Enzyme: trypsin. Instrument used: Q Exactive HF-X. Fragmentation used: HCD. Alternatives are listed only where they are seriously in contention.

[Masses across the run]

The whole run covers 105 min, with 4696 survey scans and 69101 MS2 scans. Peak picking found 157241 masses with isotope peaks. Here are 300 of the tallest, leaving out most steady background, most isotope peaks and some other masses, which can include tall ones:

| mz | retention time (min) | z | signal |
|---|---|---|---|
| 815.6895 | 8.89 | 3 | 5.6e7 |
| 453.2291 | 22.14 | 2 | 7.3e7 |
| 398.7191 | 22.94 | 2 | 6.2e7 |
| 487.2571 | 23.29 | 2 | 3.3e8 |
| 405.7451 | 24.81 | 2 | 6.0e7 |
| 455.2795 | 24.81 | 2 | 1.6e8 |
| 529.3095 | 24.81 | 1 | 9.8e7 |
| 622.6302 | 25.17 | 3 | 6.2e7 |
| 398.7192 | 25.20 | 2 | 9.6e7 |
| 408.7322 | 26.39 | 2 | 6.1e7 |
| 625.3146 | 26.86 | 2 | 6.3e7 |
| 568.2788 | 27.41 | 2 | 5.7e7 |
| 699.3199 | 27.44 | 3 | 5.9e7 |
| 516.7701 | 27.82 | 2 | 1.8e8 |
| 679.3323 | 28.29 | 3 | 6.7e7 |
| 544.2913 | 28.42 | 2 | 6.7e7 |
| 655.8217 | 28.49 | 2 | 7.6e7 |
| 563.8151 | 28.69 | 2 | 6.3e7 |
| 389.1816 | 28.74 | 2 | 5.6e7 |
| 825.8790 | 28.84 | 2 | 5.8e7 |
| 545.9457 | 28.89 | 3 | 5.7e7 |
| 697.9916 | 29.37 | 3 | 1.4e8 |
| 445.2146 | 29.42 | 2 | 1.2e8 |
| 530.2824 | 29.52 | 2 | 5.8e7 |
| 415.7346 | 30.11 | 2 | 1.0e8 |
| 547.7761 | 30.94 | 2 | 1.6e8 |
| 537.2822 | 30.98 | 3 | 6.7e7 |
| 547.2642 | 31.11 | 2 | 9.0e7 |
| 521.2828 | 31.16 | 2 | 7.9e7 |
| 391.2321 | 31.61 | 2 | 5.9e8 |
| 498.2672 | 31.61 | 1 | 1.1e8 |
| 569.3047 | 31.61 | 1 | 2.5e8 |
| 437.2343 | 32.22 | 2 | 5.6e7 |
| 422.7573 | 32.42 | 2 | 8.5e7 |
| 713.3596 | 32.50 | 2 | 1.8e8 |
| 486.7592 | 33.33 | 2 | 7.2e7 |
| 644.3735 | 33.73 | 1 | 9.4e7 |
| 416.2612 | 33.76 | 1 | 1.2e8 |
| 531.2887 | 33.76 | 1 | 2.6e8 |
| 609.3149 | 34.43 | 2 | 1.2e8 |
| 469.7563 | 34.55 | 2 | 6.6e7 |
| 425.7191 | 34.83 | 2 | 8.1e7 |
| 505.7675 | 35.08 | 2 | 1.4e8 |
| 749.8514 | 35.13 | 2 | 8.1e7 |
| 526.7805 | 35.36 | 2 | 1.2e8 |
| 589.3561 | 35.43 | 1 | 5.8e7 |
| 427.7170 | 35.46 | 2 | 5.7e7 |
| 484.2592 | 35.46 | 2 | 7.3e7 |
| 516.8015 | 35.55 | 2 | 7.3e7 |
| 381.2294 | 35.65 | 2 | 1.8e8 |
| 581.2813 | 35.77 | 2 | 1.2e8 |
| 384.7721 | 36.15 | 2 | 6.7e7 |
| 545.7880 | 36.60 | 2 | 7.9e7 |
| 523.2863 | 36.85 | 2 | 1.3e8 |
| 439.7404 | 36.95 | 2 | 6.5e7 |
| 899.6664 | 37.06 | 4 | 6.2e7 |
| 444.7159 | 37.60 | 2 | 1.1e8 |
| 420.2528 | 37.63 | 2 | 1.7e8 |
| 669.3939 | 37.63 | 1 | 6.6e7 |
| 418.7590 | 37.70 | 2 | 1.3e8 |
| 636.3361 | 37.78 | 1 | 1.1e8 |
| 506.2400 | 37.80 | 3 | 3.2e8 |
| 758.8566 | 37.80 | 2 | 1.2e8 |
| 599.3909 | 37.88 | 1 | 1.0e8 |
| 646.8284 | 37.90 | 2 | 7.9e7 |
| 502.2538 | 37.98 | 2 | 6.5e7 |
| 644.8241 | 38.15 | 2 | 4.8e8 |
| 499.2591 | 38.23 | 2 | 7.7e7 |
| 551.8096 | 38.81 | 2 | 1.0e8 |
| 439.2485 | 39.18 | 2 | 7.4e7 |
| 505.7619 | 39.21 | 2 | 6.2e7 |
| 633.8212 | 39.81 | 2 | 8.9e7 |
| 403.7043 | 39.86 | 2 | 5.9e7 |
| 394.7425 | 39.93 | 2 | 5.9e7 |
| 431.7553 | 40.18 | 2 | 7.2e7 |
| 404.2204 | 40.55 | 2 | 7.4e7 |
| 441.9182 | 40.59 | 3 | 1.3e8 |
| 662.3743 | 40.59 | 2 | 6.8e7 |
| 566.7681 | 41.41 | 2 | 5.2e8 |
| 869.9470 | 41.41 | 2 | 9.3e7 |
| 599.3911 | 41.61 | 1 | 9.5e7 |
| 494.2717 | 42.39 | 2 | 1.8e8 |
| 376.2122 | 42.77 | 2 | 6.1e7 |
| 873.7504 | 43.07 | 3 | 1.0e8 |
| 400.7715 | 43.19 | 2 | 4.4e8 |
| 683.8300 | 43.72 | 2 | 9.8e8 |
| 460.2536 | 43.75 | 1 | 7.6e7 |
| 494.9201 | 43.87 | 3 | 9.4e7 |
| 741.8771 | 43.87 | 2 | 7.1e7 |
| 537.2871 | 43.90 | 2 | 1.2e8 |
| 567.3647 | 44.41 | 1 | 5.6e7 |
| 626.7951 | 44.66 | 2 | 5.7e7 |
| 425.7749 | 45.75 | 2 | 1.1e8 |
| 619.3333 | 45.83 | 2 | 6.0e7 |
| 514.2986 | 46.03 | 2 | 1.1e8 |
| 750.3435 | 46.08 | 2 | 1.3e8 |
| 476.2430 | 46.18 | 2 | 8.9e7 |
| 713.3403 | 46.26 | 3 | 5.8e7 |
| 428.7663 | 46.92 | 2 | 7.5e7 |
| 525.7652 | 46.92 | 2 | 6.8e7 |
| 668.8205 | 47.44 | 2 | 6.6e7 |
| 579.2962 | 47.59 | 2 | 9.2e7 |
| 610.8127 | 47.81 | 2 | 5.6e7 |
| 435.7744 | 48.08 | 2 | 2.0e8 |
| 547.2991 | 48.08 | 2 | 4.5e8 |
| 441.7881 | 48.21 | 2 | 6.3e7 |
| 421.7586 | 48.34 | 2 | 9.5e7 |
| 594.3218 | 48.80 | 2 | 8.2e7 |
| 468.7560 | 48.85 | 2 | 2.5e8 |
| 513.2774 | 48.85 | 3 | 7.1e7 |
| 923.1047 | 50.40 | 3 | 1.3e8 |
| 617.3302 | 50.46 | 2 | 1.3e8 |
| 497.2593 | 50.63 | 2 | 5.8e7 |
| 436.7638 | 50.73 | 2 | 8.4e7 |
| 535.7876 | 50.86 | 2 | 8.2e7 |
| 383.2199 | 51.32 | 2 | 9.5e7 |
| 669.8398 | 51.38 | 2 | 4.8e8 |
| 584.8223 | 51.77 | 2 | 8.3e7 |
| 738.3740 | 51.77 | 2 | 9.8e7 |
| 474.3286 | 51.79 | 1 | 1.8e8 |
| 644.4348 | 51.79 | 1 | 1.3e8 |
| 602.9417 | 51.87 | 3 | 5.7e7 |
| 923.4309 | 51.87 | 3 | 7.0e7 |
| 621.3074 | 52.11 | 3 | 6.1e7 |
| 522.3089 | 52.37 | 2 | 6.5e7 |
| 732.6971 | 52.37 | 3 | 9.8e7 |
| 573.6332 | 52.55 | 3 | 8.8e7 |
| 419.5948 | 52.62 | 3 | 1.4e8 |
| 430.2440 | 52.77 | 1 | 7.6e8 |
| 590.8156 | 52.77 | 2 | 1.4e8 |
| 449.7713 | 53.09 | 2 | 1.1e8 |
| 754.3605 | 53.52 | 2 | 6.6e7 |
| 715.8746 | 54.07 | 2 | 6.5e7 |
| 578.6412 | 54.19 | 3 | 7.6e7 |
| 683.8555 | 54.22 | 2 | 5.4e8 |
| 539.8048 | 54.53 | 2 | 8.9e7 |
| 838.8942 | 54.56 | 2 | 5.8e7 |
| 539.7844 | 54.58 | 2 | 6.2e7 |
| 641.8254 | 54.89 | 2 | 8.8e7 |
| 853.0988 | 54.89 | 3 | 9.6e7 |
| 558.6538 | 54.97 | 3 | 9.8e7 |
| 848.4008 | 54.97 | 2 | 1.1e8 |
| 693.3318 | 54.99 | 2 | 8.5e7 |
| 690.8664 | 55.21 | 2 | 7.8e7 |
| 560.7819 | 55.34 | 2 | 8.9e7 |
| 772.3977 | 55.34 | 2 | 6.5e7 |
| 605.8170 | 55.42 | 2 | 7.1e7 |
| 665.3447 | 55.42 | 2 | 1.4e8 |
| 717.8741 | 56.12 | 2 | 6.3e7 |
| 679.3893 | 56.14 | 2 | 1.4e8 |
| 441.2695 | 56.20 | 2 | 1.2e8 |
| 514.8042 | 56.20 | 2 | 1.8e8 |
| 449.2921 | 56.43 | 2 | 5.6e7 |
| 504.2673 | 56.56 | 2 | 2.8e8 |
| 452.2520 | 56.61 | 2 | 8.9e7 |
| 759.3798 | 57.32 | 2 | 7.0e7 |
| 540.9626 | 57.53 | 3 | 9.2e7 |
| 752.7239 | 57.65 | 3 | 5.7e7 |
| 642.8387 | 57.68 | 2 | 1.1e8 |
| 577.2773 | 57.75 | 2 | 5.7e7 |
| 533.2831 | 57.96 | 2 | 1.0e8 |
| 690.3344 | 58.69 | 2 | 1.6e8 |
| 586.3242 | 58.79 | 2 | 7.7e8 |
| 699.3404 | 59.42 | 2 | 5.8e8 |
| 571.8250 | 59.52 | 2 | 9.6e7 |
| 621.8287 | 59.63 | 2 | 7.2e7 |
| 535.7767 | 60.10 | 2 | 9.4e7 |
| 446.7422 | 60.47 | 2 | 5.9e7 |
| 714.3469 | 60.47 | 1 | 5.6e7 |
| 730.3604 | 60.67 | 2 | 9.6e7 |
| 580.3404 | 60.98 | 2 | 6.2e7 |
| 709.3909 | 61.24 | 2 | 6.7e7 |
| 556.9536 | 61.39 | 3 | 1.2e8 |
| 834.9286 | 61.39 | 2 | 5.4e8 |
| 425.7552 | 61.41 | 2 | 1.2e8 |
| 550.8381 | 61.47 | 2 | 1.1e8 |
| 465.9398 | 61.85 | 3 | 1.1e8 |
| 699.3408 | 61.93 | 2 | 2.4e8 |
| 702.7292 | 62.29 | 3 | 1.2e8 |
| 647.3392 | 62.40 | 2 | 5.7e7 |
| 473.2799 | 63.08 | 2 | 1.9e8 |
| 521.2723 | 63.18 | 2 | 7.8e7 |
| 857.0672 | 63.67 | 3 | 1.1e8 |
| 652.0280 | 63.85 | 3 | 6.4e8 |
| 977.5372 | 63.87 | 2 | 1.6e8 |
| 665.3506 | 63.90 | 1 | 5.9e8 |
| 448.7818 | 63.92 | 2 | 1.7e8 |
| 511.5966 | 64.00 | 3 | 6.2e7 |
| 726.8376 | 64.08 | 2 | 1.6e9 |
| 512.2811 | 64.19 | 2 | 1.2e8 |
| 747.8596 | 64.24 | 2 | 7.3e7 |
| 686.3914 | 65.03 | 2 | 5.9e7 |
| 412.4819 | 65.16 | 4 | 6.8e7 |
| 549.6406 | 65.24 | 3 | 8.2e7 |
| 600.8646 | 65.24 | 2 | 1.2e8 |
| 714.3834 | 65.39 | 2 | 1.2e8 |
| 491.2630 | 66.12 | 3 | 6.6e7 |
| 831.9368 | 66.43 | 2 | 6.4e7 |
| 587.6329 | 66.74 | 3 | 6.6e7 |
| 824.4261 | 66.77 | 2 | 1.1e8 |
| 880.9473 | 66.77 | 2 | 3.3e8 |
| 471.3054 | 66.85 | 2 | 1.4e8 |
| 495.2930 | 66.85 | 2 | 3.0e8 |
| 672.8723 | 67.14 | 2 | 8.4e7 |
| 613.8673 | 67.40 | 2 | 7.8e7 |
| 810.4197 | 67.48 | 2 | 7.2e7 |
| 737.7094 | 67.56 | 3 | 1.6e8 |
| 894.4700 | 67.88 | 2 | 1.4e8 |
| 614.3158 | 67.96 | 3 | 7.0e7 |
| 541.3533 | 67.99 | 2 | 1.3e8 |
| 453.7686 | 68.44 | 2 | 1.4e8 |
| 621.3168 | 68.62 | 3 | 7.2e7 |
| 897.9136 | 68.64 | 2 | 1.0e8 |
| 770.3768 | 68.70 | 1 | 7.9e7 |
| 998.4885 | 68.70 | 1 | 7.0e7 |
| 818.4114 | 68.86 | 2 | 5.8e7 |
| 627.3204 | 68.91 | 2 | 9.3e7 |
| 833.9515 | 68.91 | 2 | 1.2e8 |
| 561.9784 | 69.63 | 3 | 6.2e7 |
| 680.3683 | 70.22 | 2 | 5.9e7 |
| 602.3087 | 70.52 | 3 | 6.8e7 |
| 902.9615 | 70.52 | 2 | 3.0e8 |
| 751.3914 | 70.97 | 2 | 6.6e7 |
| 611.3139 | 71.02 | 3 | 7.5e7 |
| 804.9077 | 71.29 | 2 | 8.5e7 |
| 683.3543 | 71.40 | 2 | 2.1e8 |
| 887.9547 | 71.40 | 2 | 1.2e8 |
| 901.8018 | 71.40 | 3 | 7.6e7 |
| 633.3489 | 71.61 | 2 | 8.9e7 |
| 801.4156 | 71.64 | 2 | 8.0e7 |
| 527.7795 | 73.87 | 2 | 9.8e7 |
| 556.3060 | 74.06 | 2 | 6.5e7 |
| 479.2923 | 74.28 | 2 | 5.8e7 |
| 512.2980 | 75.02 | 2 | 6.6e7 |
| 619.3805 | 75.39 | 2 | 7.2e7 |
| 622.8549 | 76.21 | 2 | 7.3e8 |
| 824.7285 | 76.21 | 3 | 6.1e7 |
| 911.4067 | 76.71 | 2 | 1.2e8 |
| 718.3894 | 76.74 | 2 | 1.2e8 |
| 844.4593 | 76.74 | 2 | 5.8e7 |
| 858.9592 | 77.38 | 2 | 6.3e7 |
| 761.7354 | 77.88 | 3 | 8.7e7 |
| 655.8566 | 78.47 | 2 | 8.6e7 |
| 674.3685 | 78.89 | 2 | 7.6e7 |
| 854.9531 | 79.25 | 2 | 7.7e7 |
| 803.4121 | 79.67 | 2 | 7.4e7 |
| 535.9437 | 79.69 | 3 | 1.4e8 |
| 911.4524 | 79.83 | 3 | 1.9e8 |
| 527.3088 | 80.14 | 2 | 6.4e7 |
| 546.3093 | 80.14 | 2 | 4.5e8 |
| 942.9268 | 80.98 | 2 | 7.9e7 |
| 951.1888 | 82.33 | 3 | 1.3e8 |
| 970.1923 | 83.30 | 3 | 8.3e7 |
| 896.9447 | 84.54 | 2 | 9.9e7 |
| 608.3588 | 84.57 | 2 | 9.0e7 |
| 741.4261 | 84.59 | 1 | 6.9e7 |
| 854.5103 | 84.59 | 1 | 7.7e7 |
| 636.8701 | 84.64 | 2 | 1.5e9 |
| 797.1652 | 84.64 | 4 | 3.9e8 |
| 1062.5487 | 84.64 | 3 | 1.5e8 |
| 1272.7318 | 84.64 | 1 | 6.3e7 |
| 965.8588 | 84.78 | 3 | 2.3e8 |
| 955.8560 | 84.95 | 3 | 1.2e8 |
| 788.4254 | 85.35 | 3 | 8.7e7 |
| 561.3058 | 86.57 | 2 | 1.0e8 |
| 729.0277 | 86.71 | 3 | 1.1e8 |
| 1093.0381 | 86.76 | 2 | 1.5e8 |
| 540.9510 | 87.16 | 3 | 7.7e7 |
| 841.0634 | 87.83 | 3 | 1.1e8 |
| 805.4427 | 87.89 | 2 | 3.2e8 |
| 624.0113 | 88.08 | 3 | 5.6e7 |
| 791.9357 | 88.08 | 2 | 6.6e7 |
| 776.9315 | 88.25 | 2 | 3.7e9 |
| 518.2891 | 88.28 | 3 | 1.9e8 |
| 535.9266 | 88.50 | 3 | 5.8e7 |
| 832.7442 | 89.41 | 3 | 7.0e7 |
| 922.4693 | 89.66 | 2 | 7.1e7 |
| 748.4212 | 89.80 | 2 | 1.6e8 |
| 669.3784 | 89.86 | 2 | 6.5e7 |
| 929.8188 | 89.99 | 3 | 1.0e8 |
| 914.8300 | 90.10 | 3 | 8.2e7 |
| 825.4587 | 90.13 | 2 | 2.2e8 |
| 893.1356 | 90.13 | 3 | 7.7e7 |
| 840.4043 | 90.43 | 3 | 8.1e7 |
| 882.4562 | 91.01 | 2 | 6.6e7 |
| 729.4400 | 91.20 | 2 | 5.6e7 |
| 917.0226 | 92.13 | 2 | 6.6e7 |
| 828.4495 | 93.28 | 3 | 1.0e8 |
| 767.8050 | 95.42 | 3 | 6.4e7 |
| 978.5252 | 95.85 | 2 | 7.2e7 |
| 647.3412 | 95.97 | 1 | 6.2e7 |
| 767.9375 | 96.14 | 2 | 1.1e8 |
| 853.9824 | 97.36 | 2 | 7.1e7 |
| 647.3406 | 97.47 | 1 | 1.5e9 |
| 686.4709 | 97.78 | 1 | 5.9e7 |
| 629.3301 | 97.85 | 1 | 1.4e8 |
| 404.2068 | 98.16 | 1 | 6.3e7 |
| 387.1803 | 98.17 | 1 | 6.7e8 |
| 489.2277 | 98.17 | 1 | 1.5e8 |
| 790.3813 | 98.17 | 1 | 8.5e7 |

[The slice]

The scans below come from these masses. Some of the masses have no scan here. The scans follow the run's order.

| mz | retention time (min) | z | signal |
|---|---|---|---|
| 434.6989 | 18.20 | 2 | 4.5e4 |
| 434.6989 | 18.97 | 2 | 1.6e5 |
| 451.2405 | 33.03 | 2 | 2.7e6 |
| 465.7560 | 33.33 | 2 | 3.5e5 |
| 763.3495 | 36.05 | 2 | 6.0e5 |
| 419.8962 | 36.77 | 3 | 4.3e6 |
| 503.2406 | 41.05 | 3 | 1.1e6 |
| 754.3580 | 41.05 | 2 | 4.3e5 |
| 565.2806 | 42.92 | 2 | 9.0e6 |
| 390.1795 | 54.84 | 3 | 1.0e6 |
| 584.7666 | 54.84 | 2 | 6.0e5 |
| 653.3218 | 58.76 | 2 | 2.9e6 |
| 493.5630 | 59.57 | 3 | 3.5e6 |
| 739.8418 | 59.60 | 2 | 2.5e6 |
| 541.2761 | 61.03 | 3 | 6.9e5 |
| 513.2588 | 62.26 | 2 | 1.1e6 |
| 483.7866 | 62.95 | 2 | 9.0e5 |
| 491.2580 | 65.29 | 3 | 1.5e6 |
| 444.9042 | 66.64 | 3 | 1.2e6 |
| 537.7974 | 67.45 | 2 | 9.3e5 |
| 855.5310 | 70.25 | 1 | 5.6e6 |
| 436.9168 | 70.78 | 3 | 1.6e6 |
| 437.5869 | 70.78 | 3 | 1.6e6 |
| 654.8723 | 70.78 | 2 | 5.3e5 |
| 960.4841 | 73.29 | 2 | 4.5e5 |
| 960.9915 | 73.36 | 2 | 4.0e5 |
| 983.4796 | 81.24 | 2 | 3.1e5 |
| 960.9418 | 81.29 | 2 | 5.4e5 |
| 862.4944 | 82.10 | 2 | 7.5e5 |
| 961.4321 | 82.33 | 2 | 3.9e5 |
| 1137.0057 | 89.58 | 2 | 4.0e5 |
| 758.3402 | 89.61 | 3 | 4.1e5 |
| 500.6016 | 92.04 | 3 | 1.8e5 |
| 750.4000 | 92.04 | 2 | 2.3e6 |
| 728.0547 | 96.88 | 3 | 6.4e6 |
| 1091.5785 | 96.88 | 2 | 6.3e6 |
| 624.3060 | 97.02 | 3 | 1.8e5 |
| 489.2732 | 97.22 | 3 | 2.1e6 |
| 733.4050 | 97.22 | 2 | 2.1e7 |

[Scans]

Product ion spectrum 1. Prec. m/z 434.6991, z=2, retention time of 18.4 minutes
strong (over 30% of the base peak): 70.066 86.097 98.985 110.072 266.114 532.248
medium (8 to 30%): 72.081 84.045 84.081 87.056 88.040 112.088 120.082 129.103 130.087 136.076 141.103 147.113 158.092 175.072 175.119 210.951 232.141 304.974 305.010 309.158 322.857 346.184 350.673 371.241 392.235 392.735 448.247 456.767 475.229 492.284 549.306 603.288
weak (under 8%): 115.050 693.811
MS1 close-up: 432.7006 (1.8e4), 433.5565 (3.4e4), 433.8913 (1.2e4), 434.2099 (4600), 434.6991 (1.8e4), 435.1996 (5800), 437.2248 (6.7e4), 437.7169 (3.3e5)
Proposed sequence: [Gln->pyro-Glu]-QGPAGENGR
Certainty: almost certain
Peak labels:
175.119,y(1)
232.141,y(2)
346.184,y(3)
475.229,y(4)
532.248,y(5)
603.288,y(6)
350.673,y(7)(2+)
266.114,b(3)
158.092,y(1)-NH3
84.045,a(1)
70.066,imm. P
87.056,imm. N
112.088,imm. R-NH3

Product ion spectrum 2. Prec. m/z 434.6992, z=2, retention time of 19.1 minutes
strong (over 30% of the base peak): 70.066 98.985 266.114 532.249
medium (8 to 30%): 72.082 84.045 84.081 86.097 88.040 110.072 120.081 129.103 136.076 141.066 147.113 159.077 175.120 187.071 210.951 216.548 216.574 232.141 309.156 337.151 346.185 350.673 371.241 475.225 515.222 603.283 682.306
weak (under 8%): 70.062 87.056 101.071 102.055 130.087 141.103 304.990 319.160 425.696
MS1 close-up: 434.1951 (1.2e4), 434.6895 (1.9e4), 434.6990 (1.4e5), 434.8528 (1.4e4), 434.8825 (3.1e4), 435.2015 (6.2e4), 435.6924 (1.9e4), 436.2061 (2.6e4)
The same precursor as scan 1. Shared peaks include scan 1's b(3), y(1), y(2), y(3), y(4), y(5), y(6) and y(7)(2+).
Proposed sequence: [Gln->pyro-Glu]-QGPAGENGR
Certainty: almost certain
Peak labels:
175.120,y(1)
232.141,y(2)
346.185,y(3)
475.225,y(4)
532.249,y(5)
603.283,y(6)
350.673,y(7)(2+)
266.114,b(3)
337.151,b(4)
515.222,y(5)-NH3
84.045,a(1)
141.066,a(2)
309.156,a(4)
425.696,prec-H2O(2+)
159.077,internal GE-CO
187.071,internal GE
70.066,imm. P
87.056,imm. N
101.071,imm. Q
102.055,imm. E

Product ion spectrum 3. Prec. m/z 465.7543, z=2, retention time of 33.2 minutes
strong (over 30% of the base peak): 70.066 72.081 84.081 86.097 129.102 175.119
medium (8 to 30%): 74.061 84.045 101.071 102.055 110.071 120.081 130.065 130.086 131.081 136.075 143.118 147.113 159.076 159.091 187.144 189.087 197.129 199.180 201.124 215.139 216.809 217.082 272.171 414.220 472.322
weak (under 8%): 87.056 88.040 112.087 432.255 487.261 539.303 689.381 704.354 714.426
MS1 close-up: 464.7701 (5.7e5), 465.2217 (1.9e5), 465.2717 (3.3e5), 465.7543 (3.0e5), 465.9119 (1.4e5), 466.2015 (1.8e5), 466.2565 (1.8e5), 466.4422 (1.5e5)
Proposed sequence: SENQALLR
Certainty: less likely
Peak labels:
175.119,y(1)
472.322,y(4)
714.426,y(6)
217.082,b(2)
189.087,a(2)
84.045,imm. E-H2O
86.097,imm. L/I
87.056,imm. N
101.071,imm. Q
102.055,imm. E
112.087,imm. R-NH3

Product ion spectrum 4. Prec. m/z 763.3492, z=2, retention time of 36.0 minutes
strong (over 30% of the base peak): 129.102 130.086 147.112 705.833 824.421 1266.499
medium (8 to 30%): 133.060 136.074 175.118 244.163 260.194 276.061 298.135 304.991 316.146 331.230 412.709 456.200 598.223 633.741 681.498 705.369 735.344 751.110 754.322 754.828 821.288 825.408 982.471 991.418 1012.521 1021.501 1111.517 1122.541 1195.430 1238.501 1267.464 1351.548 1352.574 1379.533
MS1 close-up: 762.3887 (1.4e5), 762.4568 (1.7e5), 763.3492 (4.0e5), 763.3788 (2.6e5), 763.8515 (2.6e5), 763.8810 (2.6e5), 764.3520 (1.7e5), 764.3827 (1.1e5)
Proposed sequence: DC[Carbamidomethyl]QTC[Carbamidomethyl]RPGGYAIK
Certainty: almost certain
Peak labels:
147.112,y(1)
260.194,y(2)
331.230,y(3)
1021.501,y(9)
1122.541,y(10)
705.833,y(12)(2+)
276.061,b(2)
821.288,b(6)
1195.430,b(10)
598.223,b(10)(2+)
1266.499,b(11)
633.741,b(11)(2+)
129.102,y(1)-H2O
130.086,y(1)-NH3
754.322,prec-H2O(2+)
754.828,prec-NH3(2+)
136.074,imm. Y

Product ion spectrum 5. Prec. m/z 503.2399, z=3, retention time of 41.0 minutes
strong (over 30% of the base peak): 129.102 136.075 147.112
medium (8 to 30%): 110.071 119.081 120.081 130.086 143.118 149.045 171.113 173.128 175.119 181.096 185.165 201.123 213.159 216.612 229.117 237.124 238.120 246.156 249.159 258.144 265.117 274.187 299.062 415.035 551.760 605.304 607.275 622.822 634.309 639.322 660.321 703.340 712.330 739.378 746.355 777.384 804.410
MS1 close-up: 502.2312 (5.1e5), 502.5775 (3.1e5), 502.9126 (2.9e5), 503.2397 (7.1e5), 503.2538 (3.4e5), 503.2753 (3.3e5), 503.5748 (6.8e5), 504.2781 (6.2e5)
Proposed sequence: IYESAFHPETGEK
Certainty: highly likely
Peak labels:
147.112,y(1)
660.321,y(6)
551.760,y(10)(2+)
129.102,y(1)-H2O
130.086,y(1)-NH3
258.144,y(2)-H2O
607.275,y(11)-H2O(2+)
249.159,a(2)
110.071,imm. H
120.081,imm. F
136.075,imm. Y

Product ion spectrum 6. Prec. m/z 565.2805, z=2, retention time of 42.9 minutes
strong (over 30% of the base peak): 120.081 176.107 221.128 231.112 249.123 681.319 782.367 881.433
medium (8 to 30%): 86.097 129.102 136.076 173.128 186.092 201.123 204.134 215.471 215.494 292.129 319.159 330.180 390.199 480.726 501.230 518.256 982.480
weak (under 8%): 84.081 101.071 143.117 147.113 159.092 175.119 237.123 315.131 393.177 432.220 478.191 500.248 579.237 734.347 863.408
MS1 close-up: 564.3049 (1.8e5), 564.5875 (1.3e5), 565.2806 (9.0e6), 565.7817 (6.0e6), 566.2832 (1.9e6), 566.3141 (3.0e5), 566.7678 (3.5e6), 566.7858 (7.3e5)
Proposed sequence: FTVTYQADGK
Certainty: almost certain
Peak labels:
147.113,y(1)
204.134,y(2)
319.159,y(3)
390.199,y(4)
518.256,y(5)
681.319,y(6)
782.367,y(7)
881.433,y(8)
982.480,y(9)
249.123,b(2)
129.102,y(1)-H2O
500.248,y(5)-H2O
501.230,y(5)-NH3
432.220,y(8)-H2O(2+)
231.112,b(2)-H2O
330.180,b(3)-H2O
221.128,a(2)
173.128,internal TV-CO
201.123,internal TV
292.129,internal YQ
315.131,internal QAD
393.177,internal TYQ
478.191,internal YQAD
84.081,imm. K-NH3
101.071,imm. Q
120.081,imm. F
136.076,imm. Y

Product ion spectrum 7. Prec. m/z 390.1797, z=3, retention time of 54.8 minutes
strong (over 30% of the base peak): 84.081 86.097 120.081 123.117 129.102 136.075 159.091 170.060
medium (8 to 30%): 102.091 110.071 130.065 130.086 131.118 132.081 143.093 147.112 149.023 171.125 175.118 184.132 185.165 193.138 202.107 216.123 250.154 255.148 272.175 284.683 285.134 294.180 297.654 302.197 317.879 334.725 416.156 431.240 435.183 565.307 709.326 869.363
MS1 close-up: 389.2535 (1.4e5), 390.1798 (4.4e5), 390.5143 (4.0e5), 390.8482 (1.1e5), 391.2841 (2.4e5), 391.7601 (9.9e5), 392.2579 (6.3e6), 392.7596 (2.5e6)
Proposed sequence: WLC[Carbamidomethyl]DYHFK
Certainty: almost certain
Peak labels:
147.112,y(1)
294.180,y(2)
431.240,y(3)
216.123,y(3)(2+)
297.654,y(4)(2+)
709.326,y(5)
869.363,y(6)
435.183,y(6)(2+)
129.102,y(1)-H2O
130.086,y(1)-NH3
272.175,a(2)
285.134,internal HF
416.156,internal DYH
84.081,imm. K-NH3
86.097,imm. L/I
110.071,imm. H
120.081,imm. F
136.075,imm. Y
159.091,imm. W

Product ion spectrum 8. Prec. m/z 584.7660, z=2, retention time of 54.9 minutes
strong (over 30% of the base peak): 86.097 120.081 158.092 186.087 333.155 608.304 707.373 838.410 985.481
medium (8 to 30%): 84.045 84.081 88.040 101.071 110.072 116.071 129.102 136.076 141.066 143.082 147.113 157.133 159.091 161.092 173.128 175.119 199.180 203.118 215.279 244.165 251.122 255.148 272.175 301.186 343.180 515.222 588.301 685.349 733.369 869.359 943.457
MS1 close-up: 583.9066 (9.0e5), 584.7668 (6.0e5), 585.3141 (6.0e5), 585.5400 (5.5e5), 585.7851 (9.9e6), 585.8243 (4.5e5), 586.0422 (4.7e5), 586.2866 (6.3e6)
Proposed sequence: WLC[Carbamidomethyl]DYHFK
Certainty: highly likely
Peak labels:
147.113,y(1)
869.359,y(6)
129.102,y(1)-H2O
272.175,a(2)
84.081,imm. K-NH3
86.097,imm. L/I
88.040,imm. D
110.072,imm. H
120.081,imm. F
136.076,imm. Y
159.091,imm. W

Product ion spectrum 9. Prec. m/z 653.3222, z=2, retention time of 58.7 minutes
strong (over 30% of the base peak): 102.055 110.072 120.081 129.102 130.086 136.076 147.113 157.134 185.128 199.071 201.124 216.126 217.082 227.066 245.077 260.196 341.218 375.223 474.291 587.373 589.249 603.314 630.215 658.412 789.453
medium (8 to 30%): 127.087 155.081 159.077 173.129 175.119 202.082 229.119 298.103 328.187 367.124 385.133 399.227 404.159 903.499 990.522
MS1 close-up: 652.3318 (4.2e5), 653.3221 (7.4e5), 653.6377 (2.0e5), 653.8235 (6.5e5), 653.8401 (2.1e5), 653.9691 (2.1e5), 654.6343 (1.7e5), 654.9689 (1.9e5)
Proposed sequence: not identified

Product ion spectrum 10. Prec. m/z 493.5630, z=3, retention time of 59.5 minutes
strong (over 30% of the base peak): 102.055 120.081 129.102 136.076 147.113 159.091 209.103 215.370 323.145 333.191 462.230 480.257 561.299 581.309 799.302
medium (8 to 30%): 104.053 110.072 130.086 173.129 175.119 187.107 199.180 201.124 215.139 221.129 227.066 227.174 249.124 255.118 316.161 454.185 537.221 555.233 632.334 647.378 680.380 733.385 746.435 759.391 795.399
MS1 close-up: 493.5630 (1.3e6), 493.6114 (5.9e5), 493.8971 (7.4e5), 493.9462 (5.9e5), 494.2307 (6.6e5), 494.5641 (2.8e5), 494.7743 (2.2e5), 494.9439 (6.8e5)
Proposed sequence: AHNMTEDVTFWK
Certainty: almost certain
Peak labels:
147.113,y(1)
333.191,y(2)
480.257,y(3)
581.309,y(4)
680.380,y(5)
795.399,y(6)
209.103,b(2)
323.145,b(3)
454.185,b(4)
555.233,b(5)
799.302,b(7)
129.102,y(1)-H2O
130.086,y(1)-NH3
316.161,y(2)-NH3
537.221,b(5)-H2O
173.129,internal VT-CO
201.124,internal VT
221.129,internal TF-CO
249.124,internal TF
102.055,imm. E
104.053,imm. M
110.072,imm. H
120.081,imm. F
159.091,imm. W

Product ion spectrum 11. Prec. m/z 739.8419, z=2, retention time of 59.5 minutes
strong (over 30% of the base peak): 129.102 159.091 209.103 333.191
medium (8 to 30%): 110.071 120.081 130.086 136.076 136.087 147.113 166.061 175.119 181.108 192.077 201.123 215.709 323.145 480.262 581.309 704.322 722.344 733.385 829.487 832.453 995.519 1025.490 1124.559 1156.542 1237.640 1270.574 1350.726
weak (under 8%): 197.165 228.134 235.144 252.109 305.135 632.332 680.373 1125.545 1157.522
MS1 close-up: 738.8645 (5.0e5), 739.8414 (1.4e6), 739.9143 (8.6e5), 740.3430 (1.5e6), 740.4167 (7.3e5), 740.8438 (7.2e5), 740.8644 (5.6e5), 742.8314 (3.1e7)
The same neutral mass as scan 10, at another charge and at about the same time. Shared peaks include that scan's b(2), b(3), y(1), y(2), y(3), y(4) and y(5).
Proposed sequence: AHNMTEDVTFWK
Certainty: almost certain
Peak labels:
147.113,y(1)
333.191,y(2)
480.262,y(3)
581.309,y(4)
680.373,y(5)
1025.490,y(8)
1156.542,y(9)
1270.574,y(10)
704.322,y(11)(2+)
209.103,b(2)
323.145,b(3)
129.102,y(1)-H2O
130.086,y(1)-NH3
305.135,b(3)-H2O
181.108,a(2)
201.123,internal VT
252.109,internal HN
110.071,imm. H
120.081,imm. F
159.091,imm. W

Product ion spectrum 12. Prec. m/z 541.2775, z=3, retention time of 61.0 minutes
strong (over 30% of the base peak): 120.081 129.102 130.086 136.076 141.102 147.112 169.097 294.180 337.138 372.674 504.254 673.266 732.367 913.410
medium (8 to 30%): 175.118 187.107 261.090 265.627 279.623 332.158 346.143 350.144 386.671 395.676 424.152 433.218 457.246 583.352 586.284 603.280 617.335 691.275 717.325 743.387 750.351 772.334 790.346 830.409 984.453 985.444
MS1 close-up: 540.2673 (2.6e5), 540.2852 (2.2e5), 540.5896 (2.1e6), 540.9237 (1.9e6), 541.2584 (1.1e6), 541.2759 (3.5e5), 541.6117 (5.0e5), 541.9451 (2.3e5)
Proposed sequence: RFEALDFC[Carbamidomethyl]SHIVK
Certainty: almost certain
Peak labels:
147.112,y(1)
583.352,y(5)
743.387,y(6)
433.218,b(3)
504.254,b(4)
617.335,b(5)
732.367,b(6)
129.102,y(1)-H2O
130.086,y(1)-NH3
120.081,imm. F

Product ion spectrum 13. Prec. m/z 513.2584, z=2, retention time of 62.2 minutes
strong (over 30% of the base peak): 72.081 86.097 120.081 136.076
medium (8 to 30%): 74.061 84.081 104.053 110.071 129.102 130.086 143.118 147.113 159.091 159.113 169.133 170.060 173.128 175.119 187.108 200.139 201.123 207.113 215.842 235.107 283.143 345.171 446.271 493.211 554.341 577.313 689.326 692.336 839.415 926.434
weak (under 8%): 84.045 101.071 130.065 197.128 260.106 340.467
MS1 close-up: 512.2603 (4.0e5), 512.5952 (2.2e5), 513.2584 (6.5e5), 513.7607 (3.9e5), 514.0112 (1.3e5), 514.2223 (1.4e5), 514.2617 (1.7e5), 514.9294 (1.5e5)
Proposed sequence: VSFDMSLAR
Certainty: almost certain
Peak labels:
175.119,y(1)
446.271,y(4)
577.313,y(5)
692.336,y(6)
839.415,y(7)
926.434,y(8)
187.108,b(2)
159.113,a(2)
173.128,internal SL-CO
201.123,internal SL
207.113,internal SF-CO
235.107,internal SF
72.081,imm. V
86.097,imm. L/I
104.053,imm. M
120.081,imm. F

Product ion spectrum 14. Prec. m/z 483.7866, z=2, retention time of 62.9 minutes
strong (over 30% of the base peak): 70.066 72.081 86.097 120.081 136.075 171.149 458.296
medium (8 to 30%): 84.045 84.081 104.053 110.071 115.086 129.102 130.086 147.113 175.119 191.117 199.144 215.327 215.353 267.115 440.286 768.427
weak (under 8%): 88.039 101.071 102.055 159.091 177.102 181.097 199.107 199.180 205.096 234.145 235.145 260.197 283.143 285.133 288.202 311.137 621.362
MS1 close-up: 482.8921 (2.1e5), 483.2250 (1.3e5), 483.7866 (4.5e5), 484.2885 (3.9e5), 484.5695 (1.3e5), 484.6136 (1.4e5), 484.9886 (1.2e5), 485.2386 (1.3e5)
Proposed sequence: VVFYPTLK
Certainty: highly likely
Peak labels:
147.113,y(1)
260.197,y(2)
458.296,y(4)
621.362,y(5)
768.427,y(6)
199.144,b(2)
129.102,y(1)-H2O
130.086,y(1)-NH3
440.286,y(4)-H2O
171.149,a(2)
181.097,internal PT-H2O
199.107,internal PT
283.143,internal FY-CO
311.137,internal FY
70.066,imm. P
72.081,imm. V
84.081,imm. K-NH3
86.097,imm. L/I
120.081,imm. F
136.075,imm. Y

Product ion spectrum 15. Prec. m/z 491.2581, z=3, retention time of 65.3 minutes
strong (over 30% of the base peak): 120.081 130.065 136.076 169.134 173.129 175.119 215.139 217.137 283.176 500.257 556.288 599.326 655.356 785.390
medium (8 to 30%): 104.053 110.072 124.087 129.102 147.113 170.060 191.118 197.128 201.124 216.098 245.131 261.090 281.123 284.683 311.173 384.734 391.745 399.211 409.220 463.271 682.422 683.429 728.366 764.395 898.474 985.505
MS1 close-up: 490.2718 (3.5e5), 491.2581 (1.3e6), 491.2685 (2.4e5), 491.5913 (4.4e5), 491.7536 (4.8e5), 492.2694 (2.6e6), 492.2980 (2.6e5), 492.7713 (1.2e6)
Proposed sequence: LMELSLGEVTSHR
Certainty: almost certain
Peak labels:
175.119,y(1)
399.211,y(3)
500.257,y(4)
599.326,y(5)
728.366,y(6)
785.390,y(7)
898.474,y(8)
985.505,y(9)
245.131,b(2)
217.137,a(2)
104.053,imm. M
110.072,imm. H

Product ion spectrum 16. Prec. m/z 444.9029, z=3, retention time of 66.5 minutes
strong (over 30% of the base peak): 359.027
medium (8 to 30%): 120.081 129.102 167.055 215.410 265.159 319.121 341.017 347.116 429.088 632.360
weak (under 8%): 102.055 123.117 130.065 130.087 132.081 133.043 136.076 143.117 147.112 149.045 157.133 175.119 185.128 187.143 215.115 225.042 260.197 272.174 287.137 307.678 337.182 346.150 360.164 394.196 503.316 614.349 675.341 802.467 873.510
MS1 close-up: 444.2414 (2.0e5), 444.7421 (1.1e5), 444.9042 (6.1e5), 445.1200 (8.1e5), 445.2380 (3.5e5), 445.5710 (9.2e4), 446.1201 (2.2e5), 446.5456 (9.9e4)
Proposed sequence: C[Carbamidomethyl]WIAGIEDKLK
Certainty: almost certain
Peak labels:
147.112,y(1)
260.197,y(2)
503.316,y(4)
632.360,y(5)
802.467,y(7)
873.510,y(8)
347.116,b(2)
129.102,y(1)-H2O
130.087,y(1)-NH3
614.349,y(5)-H2O
307.678,y(5)-H2O(2+)
133.043,a(1)
319.121,a(2)
102.055,imm. E

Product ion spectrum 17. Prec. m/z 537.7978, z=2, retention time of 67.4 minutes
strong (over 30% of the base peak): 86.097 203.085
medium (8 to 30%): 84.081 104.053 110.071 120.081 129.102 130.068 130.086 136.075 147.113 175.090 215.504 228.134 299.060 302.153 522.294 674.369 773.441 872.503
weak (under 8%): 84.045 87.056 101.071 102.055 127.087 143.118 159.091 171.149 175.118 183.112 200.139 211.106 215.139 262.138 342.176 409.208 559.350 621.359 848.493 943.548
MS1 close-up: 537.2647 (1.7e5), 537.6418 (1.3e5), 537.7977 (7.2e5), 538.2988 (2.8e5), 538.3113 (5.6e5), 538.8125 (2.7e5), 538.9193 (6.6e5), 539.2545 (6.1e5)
Proposed sequence: not identified

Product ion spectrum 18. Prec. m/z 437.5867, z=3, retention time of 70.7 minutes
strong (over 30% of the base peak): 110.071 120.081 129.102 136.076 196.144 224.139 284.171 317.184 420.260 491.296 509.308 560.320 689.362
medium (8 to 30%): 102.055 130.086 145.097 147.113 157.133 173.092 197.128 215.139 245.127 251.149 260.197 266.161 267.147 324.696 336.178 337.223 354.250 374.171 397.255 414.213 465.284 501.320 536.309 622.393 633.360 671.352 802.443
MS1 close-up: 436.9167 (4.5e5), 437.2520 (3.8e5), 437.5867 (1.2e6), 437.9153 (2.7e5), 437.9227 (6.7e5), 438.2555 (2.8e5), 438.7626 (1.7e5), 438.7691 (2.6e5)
Proposed sequence: FFKPGVPFEIK as its M+2 isotope
Certainty: more likely than not
Peak labels:
147.113,y(1)
260.197,y(2)
536.309,y(4)
633.360,y(5)
317.184,y(5)(2+)
129.102,y(1)-H2O
130.086,y(1)-NH3
267.147,a(2)
374.171,internal PFE
102.055,imm. E
120.081,imm. F

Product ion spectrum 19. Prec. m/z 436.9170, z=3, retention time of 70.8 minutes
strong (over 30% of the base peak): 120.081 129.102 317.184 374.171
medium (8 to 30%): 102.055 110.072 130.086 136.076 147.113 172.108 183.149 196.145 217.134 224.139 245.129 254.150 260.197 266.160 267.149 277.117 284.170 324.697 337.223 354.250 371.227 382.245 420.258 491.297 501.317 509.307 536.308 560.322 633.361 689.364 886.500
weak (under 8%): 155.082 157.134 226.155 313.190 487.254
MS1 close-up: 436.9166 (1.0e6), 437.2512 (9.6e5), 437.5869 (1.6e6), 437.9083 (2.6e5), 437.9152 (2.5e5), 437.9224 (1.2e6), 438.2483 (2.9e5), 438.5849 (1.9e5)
Proposed sequence: FFKPGVPFEIK
Certainty: almost certain
Peak labels:
147.113,y(1)
260.197,y(2)
536.308,y(4)
633.361,y(5)
317.184,y(5)(2+)
886.500,y(8)
129.102,y(1)-H2O
130.086,y(1)-NH3
371.227,y(3)-H2O
267.149,a(2)
254.150,internal PGV
374.171,internal PFE
382.245,internal KPGV
487.254,internal PFEI
102.055,imm. E
120.081,imm. F

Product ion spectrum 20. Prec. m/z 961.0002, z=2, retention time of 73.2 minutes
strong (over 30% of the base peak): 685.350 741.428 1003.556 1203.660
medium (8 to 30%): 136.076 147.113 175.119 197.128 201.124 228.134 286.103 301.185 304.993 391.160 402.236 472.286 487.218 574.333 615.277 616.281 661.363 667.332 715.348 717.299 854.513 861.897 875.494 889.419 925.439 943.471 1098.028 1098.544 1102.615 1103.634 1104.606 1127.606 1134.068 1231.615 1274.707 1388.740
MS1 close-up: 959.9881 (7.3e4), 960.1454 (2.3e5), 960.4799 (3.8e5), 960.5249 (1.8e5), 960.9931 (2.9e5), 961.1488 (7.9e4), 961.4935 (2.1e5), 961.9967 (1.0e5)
Proposed sequence: DMNGLNATVQTISGTGALR as its M+2 isotope
Certainty: about even
Other contenders: DMN[Deamidated]GLNATVQTISGTGALR as its M+1 isotope (less likely)
Peak labels for the leading candidate:
175.119,y(1)
574.333,y(6)
661.363,y(7)
875.494,y(9)
1003.556,y(10)
1102.615,y(11)
1203.660,y(12)
1274.707,y(13)
1388.740,y(14)

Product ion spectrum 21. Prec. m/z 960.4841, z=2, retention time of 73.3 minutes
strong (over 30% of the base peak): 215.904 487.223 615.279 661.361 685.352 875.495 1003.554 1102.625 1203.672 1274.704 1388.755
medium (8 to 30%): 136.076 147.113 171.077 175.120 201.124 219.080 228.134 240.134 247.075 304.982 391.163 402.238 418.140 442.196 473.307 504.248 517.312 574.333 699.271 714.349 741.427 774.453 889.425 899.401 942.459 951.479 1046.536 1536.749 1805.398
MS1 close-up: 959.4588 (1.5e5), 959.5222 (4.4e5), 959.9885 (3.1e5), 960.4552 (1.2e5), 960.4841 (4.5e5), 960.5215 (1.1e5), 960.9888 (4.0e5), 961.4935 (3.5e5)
Proposed sequence: DMNGLNATVQTISGTGALR as its M+1 isotope
Certainty: more likely than not
Other contenders: DMN[Deamidated]GLNATVQTISGTGALR (less likely)
Peak labels for the leading candidate:
175.120,y(1)
517.312,y(5)
574.333,y(6)
661.361,y(7)
774.453,y(8)
875.495,y(9)
1003.554,y(10)
1102.625,y(11)
1203.672,y(12)
1274.704,y(13)
1388.755,y(14)
247.075,b(2)
418.140,b(4)
699.271,b(7)-NH3
899.401,b(9)-NH3
219.080,a(2)
951.479,prec-NH3(2+)
201.124,internal TV
228.134,internal LN

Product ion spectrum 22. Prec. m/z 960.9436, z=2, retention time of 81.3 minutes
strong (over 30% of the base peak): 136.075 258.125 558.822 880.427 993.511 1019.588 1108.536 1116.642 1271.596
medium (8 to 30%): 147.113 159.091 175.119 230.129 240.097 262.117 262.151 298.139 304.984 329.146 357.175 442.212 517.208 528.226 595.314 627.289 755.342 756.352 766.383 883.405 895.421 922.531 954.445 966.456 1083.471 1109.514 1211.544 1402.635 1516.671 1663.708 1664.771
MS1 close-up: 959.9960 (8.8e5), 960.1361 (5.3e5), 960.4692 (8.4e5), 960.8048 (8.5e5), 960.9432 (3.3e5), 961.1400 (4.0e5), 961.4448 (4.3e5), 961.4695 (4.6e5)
Proposed sequence: WAFNMYDINGNGYISR
Certainty: almost certain
Peak labels:
175.119,y(1)
262.151,y(2)
595.314,y(5)
766.383,y(7)
880.427,y(8)
993.511,y(9)
1108.536,y(10)
1271.596,y(11)
1402.635,y(12)
1516.671,y(13)
258.125,b(2)
230.129,a(2)
262.117,internal FN
136.075,imm. Y
159.091,imm. W

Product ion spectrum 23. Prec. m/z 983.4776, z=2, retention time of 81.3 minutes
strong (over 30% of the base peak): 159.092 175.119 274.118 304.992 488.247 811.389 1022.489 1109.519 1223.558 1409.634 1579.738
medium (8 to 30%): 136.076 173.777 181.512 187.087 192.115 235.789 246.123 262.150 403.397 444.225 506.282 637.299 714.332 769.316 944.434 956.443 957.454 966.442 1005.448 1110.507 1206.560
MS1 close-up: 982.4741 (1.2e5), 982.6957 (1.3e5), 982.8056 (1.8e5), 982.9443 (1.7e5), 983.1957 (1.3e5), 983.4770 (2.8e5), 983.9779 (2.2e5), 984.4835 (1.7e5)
Proposed sequence: SWLGLWNSPNPPEPESR
Certainty: almost certain
Peak labels:
175.119,y(1)
262.150,y(2)
488.247,y(4)
714.332,y(6)
811.389,y(7)
1022.489,y(9)
1109.519,y(10)
1223.558,y(11)
1409.634,y(12)
1579.738,y(14)
274.118,b(2)
444.225,b(4)
1005.448,y(9)-NH3
1206.560,y(11)-NH3
246.123,a(2)
159.092,imm. W

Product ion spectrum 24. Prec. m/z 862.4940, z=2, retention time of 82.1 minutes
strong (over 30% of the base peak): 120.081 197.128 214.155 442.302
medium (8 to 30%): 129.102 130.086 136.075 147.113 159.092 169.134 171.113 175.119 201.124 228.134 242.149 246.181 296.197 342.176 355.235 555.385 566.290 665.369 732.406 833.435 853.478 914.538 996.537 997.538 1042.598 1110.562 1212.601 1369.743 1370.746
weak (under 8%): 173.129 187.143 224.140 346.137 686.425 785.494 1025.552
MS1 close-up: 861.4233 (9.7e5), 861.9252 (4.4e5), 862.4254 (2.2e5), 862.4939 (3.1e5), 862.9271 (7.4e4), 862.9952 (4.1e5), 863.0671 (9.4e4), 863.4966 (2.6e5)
Proposed sequence: QLINNVQEVMIPVVK
Certainty: almost certain
Peak labels:
147.113,y(1)
246.181,y(2)
442.302,y(4)
555.385,y(5)
686.425,y(6)
785.494,y(7)
914.538,y(8)
1042.598,y(9)
1369.743,y(12)
242.149,b(2)
355.235,b(3)
129.102,y(1)-H2O
130.086,y(1)-NH3
224.140,b(2)-H2O
566.290,b(5)-NH3
214.155,a(2)
853.478,prec-H2O(2+)
169.134,internal PV-CO
197.128,internal PV
228.134,internal IN
296.197,internal PVV
342.176,internal INN
1370.746,y(12) iso1

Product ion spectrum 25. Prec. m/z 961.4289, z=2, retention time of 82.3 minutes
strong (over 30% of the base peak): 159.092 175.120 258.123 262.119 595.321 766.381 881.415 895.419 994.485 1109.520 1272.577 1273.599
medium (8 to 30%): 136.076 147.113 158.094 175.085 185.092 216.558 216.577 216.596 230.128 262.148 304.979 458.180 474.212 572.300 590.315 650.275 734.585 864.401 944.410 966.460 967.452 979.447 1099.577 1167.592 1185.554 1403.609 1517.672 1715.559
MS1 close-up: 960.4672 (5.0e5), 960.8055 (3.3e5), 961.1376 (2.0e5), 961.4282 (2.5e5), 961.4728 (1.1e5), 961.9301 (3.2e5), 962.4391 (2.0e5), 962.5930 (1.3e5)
Against scan 22, the neutral mass is about 0.97 Da heavier. The peaks in common include scan 22's b(2), y(1), y(2), y(5) and y(7). Moved by the same mass: that scan's y(8) to 881.415, y(9) to 994.485, y(10) to 1109.520, y(11) to 1272.577, y(12) to 1403.609.
Proposed sequence: WAFNMYDIN[Deamidated]GNGYISR
Certainty: almost certain
Peak labels:
175.120,y(1)
262.148,y(2)
595.321,y(5)
766.381,y(7)
881.415,y(8)
994.485,y(9)
1109.520,y(10)
1272.577,y(11)
1403.609,y(12)
1517.672,y(13)
258.123,b(2)
650.275,b(5)
158.094,y(1)-NH3
864.401,y(8)-NH3
230.128,a(2)
262.119,internal FN
136.076,imm. Y
159.092,imm. W

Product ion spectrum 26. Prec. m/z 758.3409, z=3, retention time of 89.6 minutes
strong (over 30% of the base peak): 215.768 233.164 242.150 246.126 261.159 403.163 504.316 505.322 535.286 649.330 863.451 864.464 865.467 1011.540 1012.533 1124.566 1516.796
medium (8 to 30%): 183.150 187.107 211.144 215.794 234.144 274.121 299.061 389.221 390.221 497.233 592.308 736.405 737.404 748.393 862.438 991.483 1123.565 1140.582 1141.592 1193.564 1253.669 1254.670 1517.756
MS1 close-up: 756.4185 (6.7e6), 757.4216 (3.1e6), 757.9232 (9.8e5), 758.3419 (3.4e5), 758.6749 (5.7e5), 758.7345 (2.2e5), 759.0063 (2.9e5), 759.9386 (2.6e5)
Proposed sequence: EAC[Carbamidomethyl]PNGIDMFFENVGGPGFSK
Certainty: highly likely
Peak labels:
234.144,y(2)
535.286,y(5)
592.308,y(6)
649.330,y(7)
748.393,y(8)
862.438,y(9)
991.483,y(10)

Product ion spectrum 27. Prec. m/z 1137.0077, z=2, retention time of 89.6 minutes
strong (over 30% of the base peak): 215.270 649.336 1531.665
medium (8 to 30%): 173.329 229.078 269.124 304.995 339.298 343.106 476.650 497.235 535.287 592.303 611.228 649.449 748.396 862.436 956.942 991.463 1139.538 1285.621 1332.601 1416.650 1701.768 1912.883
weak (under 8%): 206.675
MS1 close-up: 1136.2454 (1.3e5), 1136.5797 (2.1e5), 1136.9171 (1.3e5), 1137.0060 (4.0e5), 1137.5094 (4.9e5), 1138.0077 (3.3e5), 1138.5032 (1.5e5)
The same neutral mass as scan 26, in a different charge state and at about the same time. The peaks in common include scan 26's y(5), y(6), y(7), y(8), y(9) and y(10).
Proposed sequence: EAC[Carbamidomethyl]PNGIDMFFENVGGPGFSK
Certainty: almost certain
Peak labels:
535.287,y(5)
592.303,y(6)
649.336,y(7)
748.396,y(8)
862.436,y(9)
991.463,y(10)
1285.621,y(12)
1416.650,y(13)
1531.665,y(14)
1701.768,y(16)
1912.883,y(18)
956.942,y(18)(2+)
343.106,b(3)-H2O
611.228,b(6)-H2O
269.124,internal PNG
497.235,internal PNGID

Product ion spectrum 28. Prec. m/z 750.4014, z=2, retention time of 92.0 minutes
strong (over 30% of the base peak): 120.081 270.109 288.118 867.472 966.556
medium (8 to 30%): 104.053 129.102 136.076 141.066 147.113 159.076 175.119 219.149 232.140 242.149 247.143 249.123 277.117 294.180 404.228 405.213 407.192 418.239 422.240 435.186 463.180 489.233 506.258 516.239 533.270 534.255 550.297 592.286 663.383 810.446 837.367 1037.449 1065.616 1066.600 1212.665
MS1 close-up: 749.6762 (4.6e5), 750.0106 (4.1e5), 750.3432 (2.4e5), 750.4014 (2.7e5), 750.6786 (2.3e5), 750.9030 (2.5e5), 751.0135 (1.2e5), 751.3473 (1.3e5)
Proposed sequence: GTEFVVGFLQQFK
Certainty: almost certain
Peak labels:
147.113,y(1)
294.180,y(2)
422.240,y(3)
550.297,y(4)
663.383,y(5)
810.446,y(6)
867.472,y(7)
1065.616,y(9)
1212.665,y(10)
159.076,b(2)
288.118,b(3)
435.186,b(4)
534.255,b(5)
129.102,y(1)-H2O
404.228,y(3)-H2O
405.213,y(3)-NH3
533.270,y(4)-NH3
141.066,b(2)-H2O
270.109,b(3)-H2O
516.239,b(5)-H2O
407.192,a(4)
506.258,a(5)
219.149,internal FV-CO
242.149,internal LQ
247.143,internal FV
249.123,internal EF-CO
277.117,internal EF
120.081,imm. F

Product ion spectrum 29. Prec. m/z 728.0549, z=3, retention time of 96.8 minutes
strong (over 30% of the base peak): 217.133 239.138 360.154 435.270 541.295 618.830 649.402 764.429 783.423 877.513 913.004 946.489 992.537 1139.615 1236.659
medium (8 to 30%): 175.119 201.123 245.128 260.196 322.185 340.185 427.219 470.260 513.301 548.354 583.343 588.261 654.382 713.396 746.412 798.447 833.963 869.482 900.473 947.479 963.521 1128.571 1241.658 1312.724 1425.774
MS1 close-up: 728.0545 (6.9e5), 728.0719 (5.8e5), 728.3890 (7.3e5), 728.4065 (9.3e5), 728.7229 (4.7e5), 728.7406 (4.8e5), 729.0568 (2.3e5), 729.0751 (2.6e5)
Proposed sequence: APTTGIIEYPFDLDTIIFR
Certainty: almost certain
Peak labels:
175.119,y(1)
322.185,y(2)
435.270,y(3)
548.354,y(4)
649.402,y(5)
764.429,y(6)
877.513,y(7)
992.537,y(8)
1139.615,y(9)
1236.659,y(10)
618.830,y(10)(2+)
541.295,b(6)
654.382,b(7)
783.423,b(8)
946.489,b(9)
746.412,y(6)-H2O
513.301,a(6)
217.133,internal PF-CO
245.128,internal PF
360.154,internal PFD
470.260,internal PTTGI
583.343,internal PTTGII
588.261,internal PFDLD

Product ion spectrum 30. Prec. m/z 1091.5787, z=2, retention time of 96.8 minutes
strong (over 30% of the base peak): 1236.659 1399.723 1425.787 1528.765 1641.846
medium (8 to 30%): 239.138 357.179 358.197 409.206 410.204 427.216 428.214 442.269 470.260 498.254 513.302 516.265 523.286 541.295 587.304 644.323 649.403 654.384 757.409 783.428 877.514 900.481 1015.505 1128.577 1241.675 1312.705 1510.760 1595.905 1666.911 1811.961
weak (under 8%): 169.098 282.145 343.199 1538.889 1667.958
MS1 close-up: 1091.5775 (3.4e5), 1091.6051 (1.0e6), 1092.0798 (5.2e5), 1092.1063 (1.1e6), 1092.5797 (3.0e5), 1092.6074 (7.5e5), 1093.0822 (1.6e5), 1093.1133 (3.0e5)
Same neutral mass as scan 29, in a different charge state and at about the same time. Recurring here: that scan's b(6), b(7), b(8), y(5), y(7) and y(10).
Proposed sequence: APTTGIIEYPFDLDTIIFR
Certainty: almost certain
Peak labels:
649.403,y(5)
877.514,y(7)
1236.659,y(10)
1399.723,y(11)
1528.765,y(12)
1641.846,y(13)
1811.961,y(15)
169.098,b(2)
428.214,b(5)
541.295,b(6)
654.384,b(7)
783.428,b(8)
1510.760,y(12)-H2O
410.204,b(5)-H2O
523.286,b(6)-H2O
513.302,a(6)
357.179,internal PTTG
470.260,internal PTTGI

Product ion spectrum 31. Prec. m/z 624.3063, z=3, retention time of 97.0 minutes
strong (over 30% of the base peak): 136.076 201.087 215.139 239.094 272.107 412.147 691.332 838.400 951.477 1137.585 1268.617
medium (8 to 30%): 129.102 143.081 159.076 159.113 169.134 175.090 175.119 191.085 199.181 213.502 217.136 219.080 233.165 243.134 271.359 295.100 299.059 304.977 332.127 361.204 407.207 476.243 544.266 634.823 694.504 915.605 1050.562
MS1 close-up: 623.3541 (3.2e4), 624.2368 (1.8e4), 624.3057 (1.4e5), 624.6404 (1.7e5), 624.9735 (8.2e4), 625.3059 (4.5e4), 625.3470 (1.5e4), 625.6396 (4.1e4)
Proposed sequence: ASMAEIMSVLFFHTMR
Certainty: almost certain
Peak labels:
175.119,y(1)
407.207,y(3)
544.266,y(4)
691.332,y(5)
838.400,y(6)
951.477,y(7)
476.243,y(7)(2+)
1050.562,y(8)
1137.585,y(9)
1268.617,y(10)
634.823,y(10)(2+)
159.076,b(2)
272.107,b(3)-H2O
191.085,internal SM-CO
201.087,internal AE
215.139,internal EI-CO
219.080,internal SM
243.134,internal EI
332.127,internal MAE

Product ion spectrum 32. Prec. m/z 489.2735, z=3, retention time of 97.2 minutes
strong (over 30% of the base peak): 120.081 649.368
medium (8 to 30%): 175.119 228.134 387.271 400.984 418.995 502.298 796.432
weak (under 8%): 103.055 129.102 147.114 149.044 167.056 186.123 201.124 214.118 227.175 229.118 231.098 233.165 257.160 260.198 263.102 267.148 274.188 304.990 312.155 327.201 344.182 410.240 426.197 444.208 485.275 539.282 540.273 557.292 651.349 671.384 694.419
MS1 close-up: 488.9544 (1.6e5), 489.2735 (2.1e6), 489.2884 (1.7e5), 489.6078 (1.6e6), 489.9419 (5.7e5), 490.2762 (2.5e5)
Proposed sequence: INVTEIFFDLVR
Certainty: almost certain
Peak labels:
175.119,y(1)
274.188,y(2)
387.271,y(3)
502.298,y(4)
649.368,y(5)
796.432,y(6)
228.134,b(2)
327.201,b(3)
557.292,b(5)
257.160,y(2)-NH3
485.275,y(4)-NH3
410.240,b(4)-H2O
539.282,b(5)-H2O
540.273,b(5)-NH3
186.123,internal NV-CO
201.124,internal VT
214.118,internal NV
229.118,internal DL
231.098,internal TE
263.102,internal FD
344.182,internal TEI
444.208,internal NVTE
120.081,imm. F

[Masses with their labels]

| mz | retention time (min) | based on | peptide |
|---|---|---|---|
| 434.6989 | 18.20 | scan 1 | [Gln->pyro-Glu]-QGPAGENGR |
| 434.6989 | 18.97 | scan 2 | [Gln->pyro-Glu]-QGPAGENGR |
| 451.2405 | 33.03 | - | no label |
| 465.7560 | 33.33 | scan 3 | SENQALLR (only a guess) |
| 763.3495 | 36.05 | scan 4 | DC[Carbamidomethyl]QTC[Carbamidomethyl]RPGGYAIK |
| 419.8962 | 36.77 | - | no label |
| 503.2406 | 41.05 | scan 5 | IYESAFHPETGEK |
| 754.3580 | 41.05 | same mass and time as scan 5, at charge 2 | IYESAFHPETGEK |
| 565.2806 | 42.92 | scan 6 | FTVTYQADGK |
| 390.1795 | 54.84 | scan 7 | WLC[Carbamidomethyl]DYHFK |
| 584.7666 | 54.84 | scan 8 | WLC[Carbamidomethyl]DYHFK |
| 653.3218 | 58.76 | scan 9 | no label |
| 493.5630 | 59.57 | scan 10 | AHNMTEDVTFWK |
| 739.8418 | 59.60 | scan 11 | AHNMTEDVTFWK |
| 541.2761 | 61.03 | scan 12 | RFEALDFC[Carbamidomethyl]SHIVK |
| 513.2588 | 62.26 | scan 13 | VSFDMSLAR |
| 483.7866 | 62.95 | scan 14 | VVFYPTLK |
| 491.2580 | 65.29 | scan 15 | LMELSLGEVTSHR |
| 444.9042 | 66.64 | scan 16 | C[Carbamidomethyl]WIAGIEDKLK |
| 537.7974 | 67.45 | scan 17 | no label |
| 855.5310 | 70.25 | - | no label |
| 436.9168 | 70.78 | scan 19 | FFKPGVPFEIK |
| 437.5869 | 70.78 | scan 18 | FFKPGVPFEIK as its M+2 isotope (uncertain) |
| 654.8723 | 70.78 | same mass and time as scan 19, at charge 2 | FFKPGVPFEIK |
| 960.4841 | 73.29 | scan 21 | DMNGLNATVQTISGTGALR as its M+1 isotope (uncertain) |
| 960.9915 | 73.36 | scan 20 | DMNGLNATVQTISGTGALR as its M+2 isotope (uncertain) |
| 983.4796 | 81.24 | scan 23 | SWLGLWNSPNPPEPESR |
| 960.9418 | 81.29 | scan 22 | WAFNMYDINGNGYISR |
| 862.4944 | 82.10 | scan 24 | QLINNVQEVMIPVVK |
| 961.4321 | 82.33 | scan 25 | WAFNMYDIN[Deamidated]GNGYISR |
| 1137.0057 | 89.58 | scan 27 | EAC[Carbamidomethyl]PNGIDMFFENVGGPGFSK |
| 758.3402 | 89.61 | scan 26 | EAC[Carbamidomethyl]PNGIDMFFENVGGPGFSK |
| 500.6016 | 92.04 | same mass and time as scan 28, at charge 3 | GTEFVVGFLQQFK |
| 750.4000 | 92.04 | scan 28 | GTEFVVGFLQQFK |
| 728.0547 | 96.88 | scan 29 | APTTGIIEYPFDLDTIIFR |
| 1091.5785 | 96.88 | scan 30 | APTTGIIEYPFDLDTIIFR |
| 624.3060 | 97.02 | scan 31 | ASMAEIMSVLFFHTMR |
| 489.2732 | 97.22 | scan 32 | INVTEIFFDLVR |
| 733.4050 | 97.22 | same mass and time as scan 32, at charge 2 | INVTEIFFDLVR |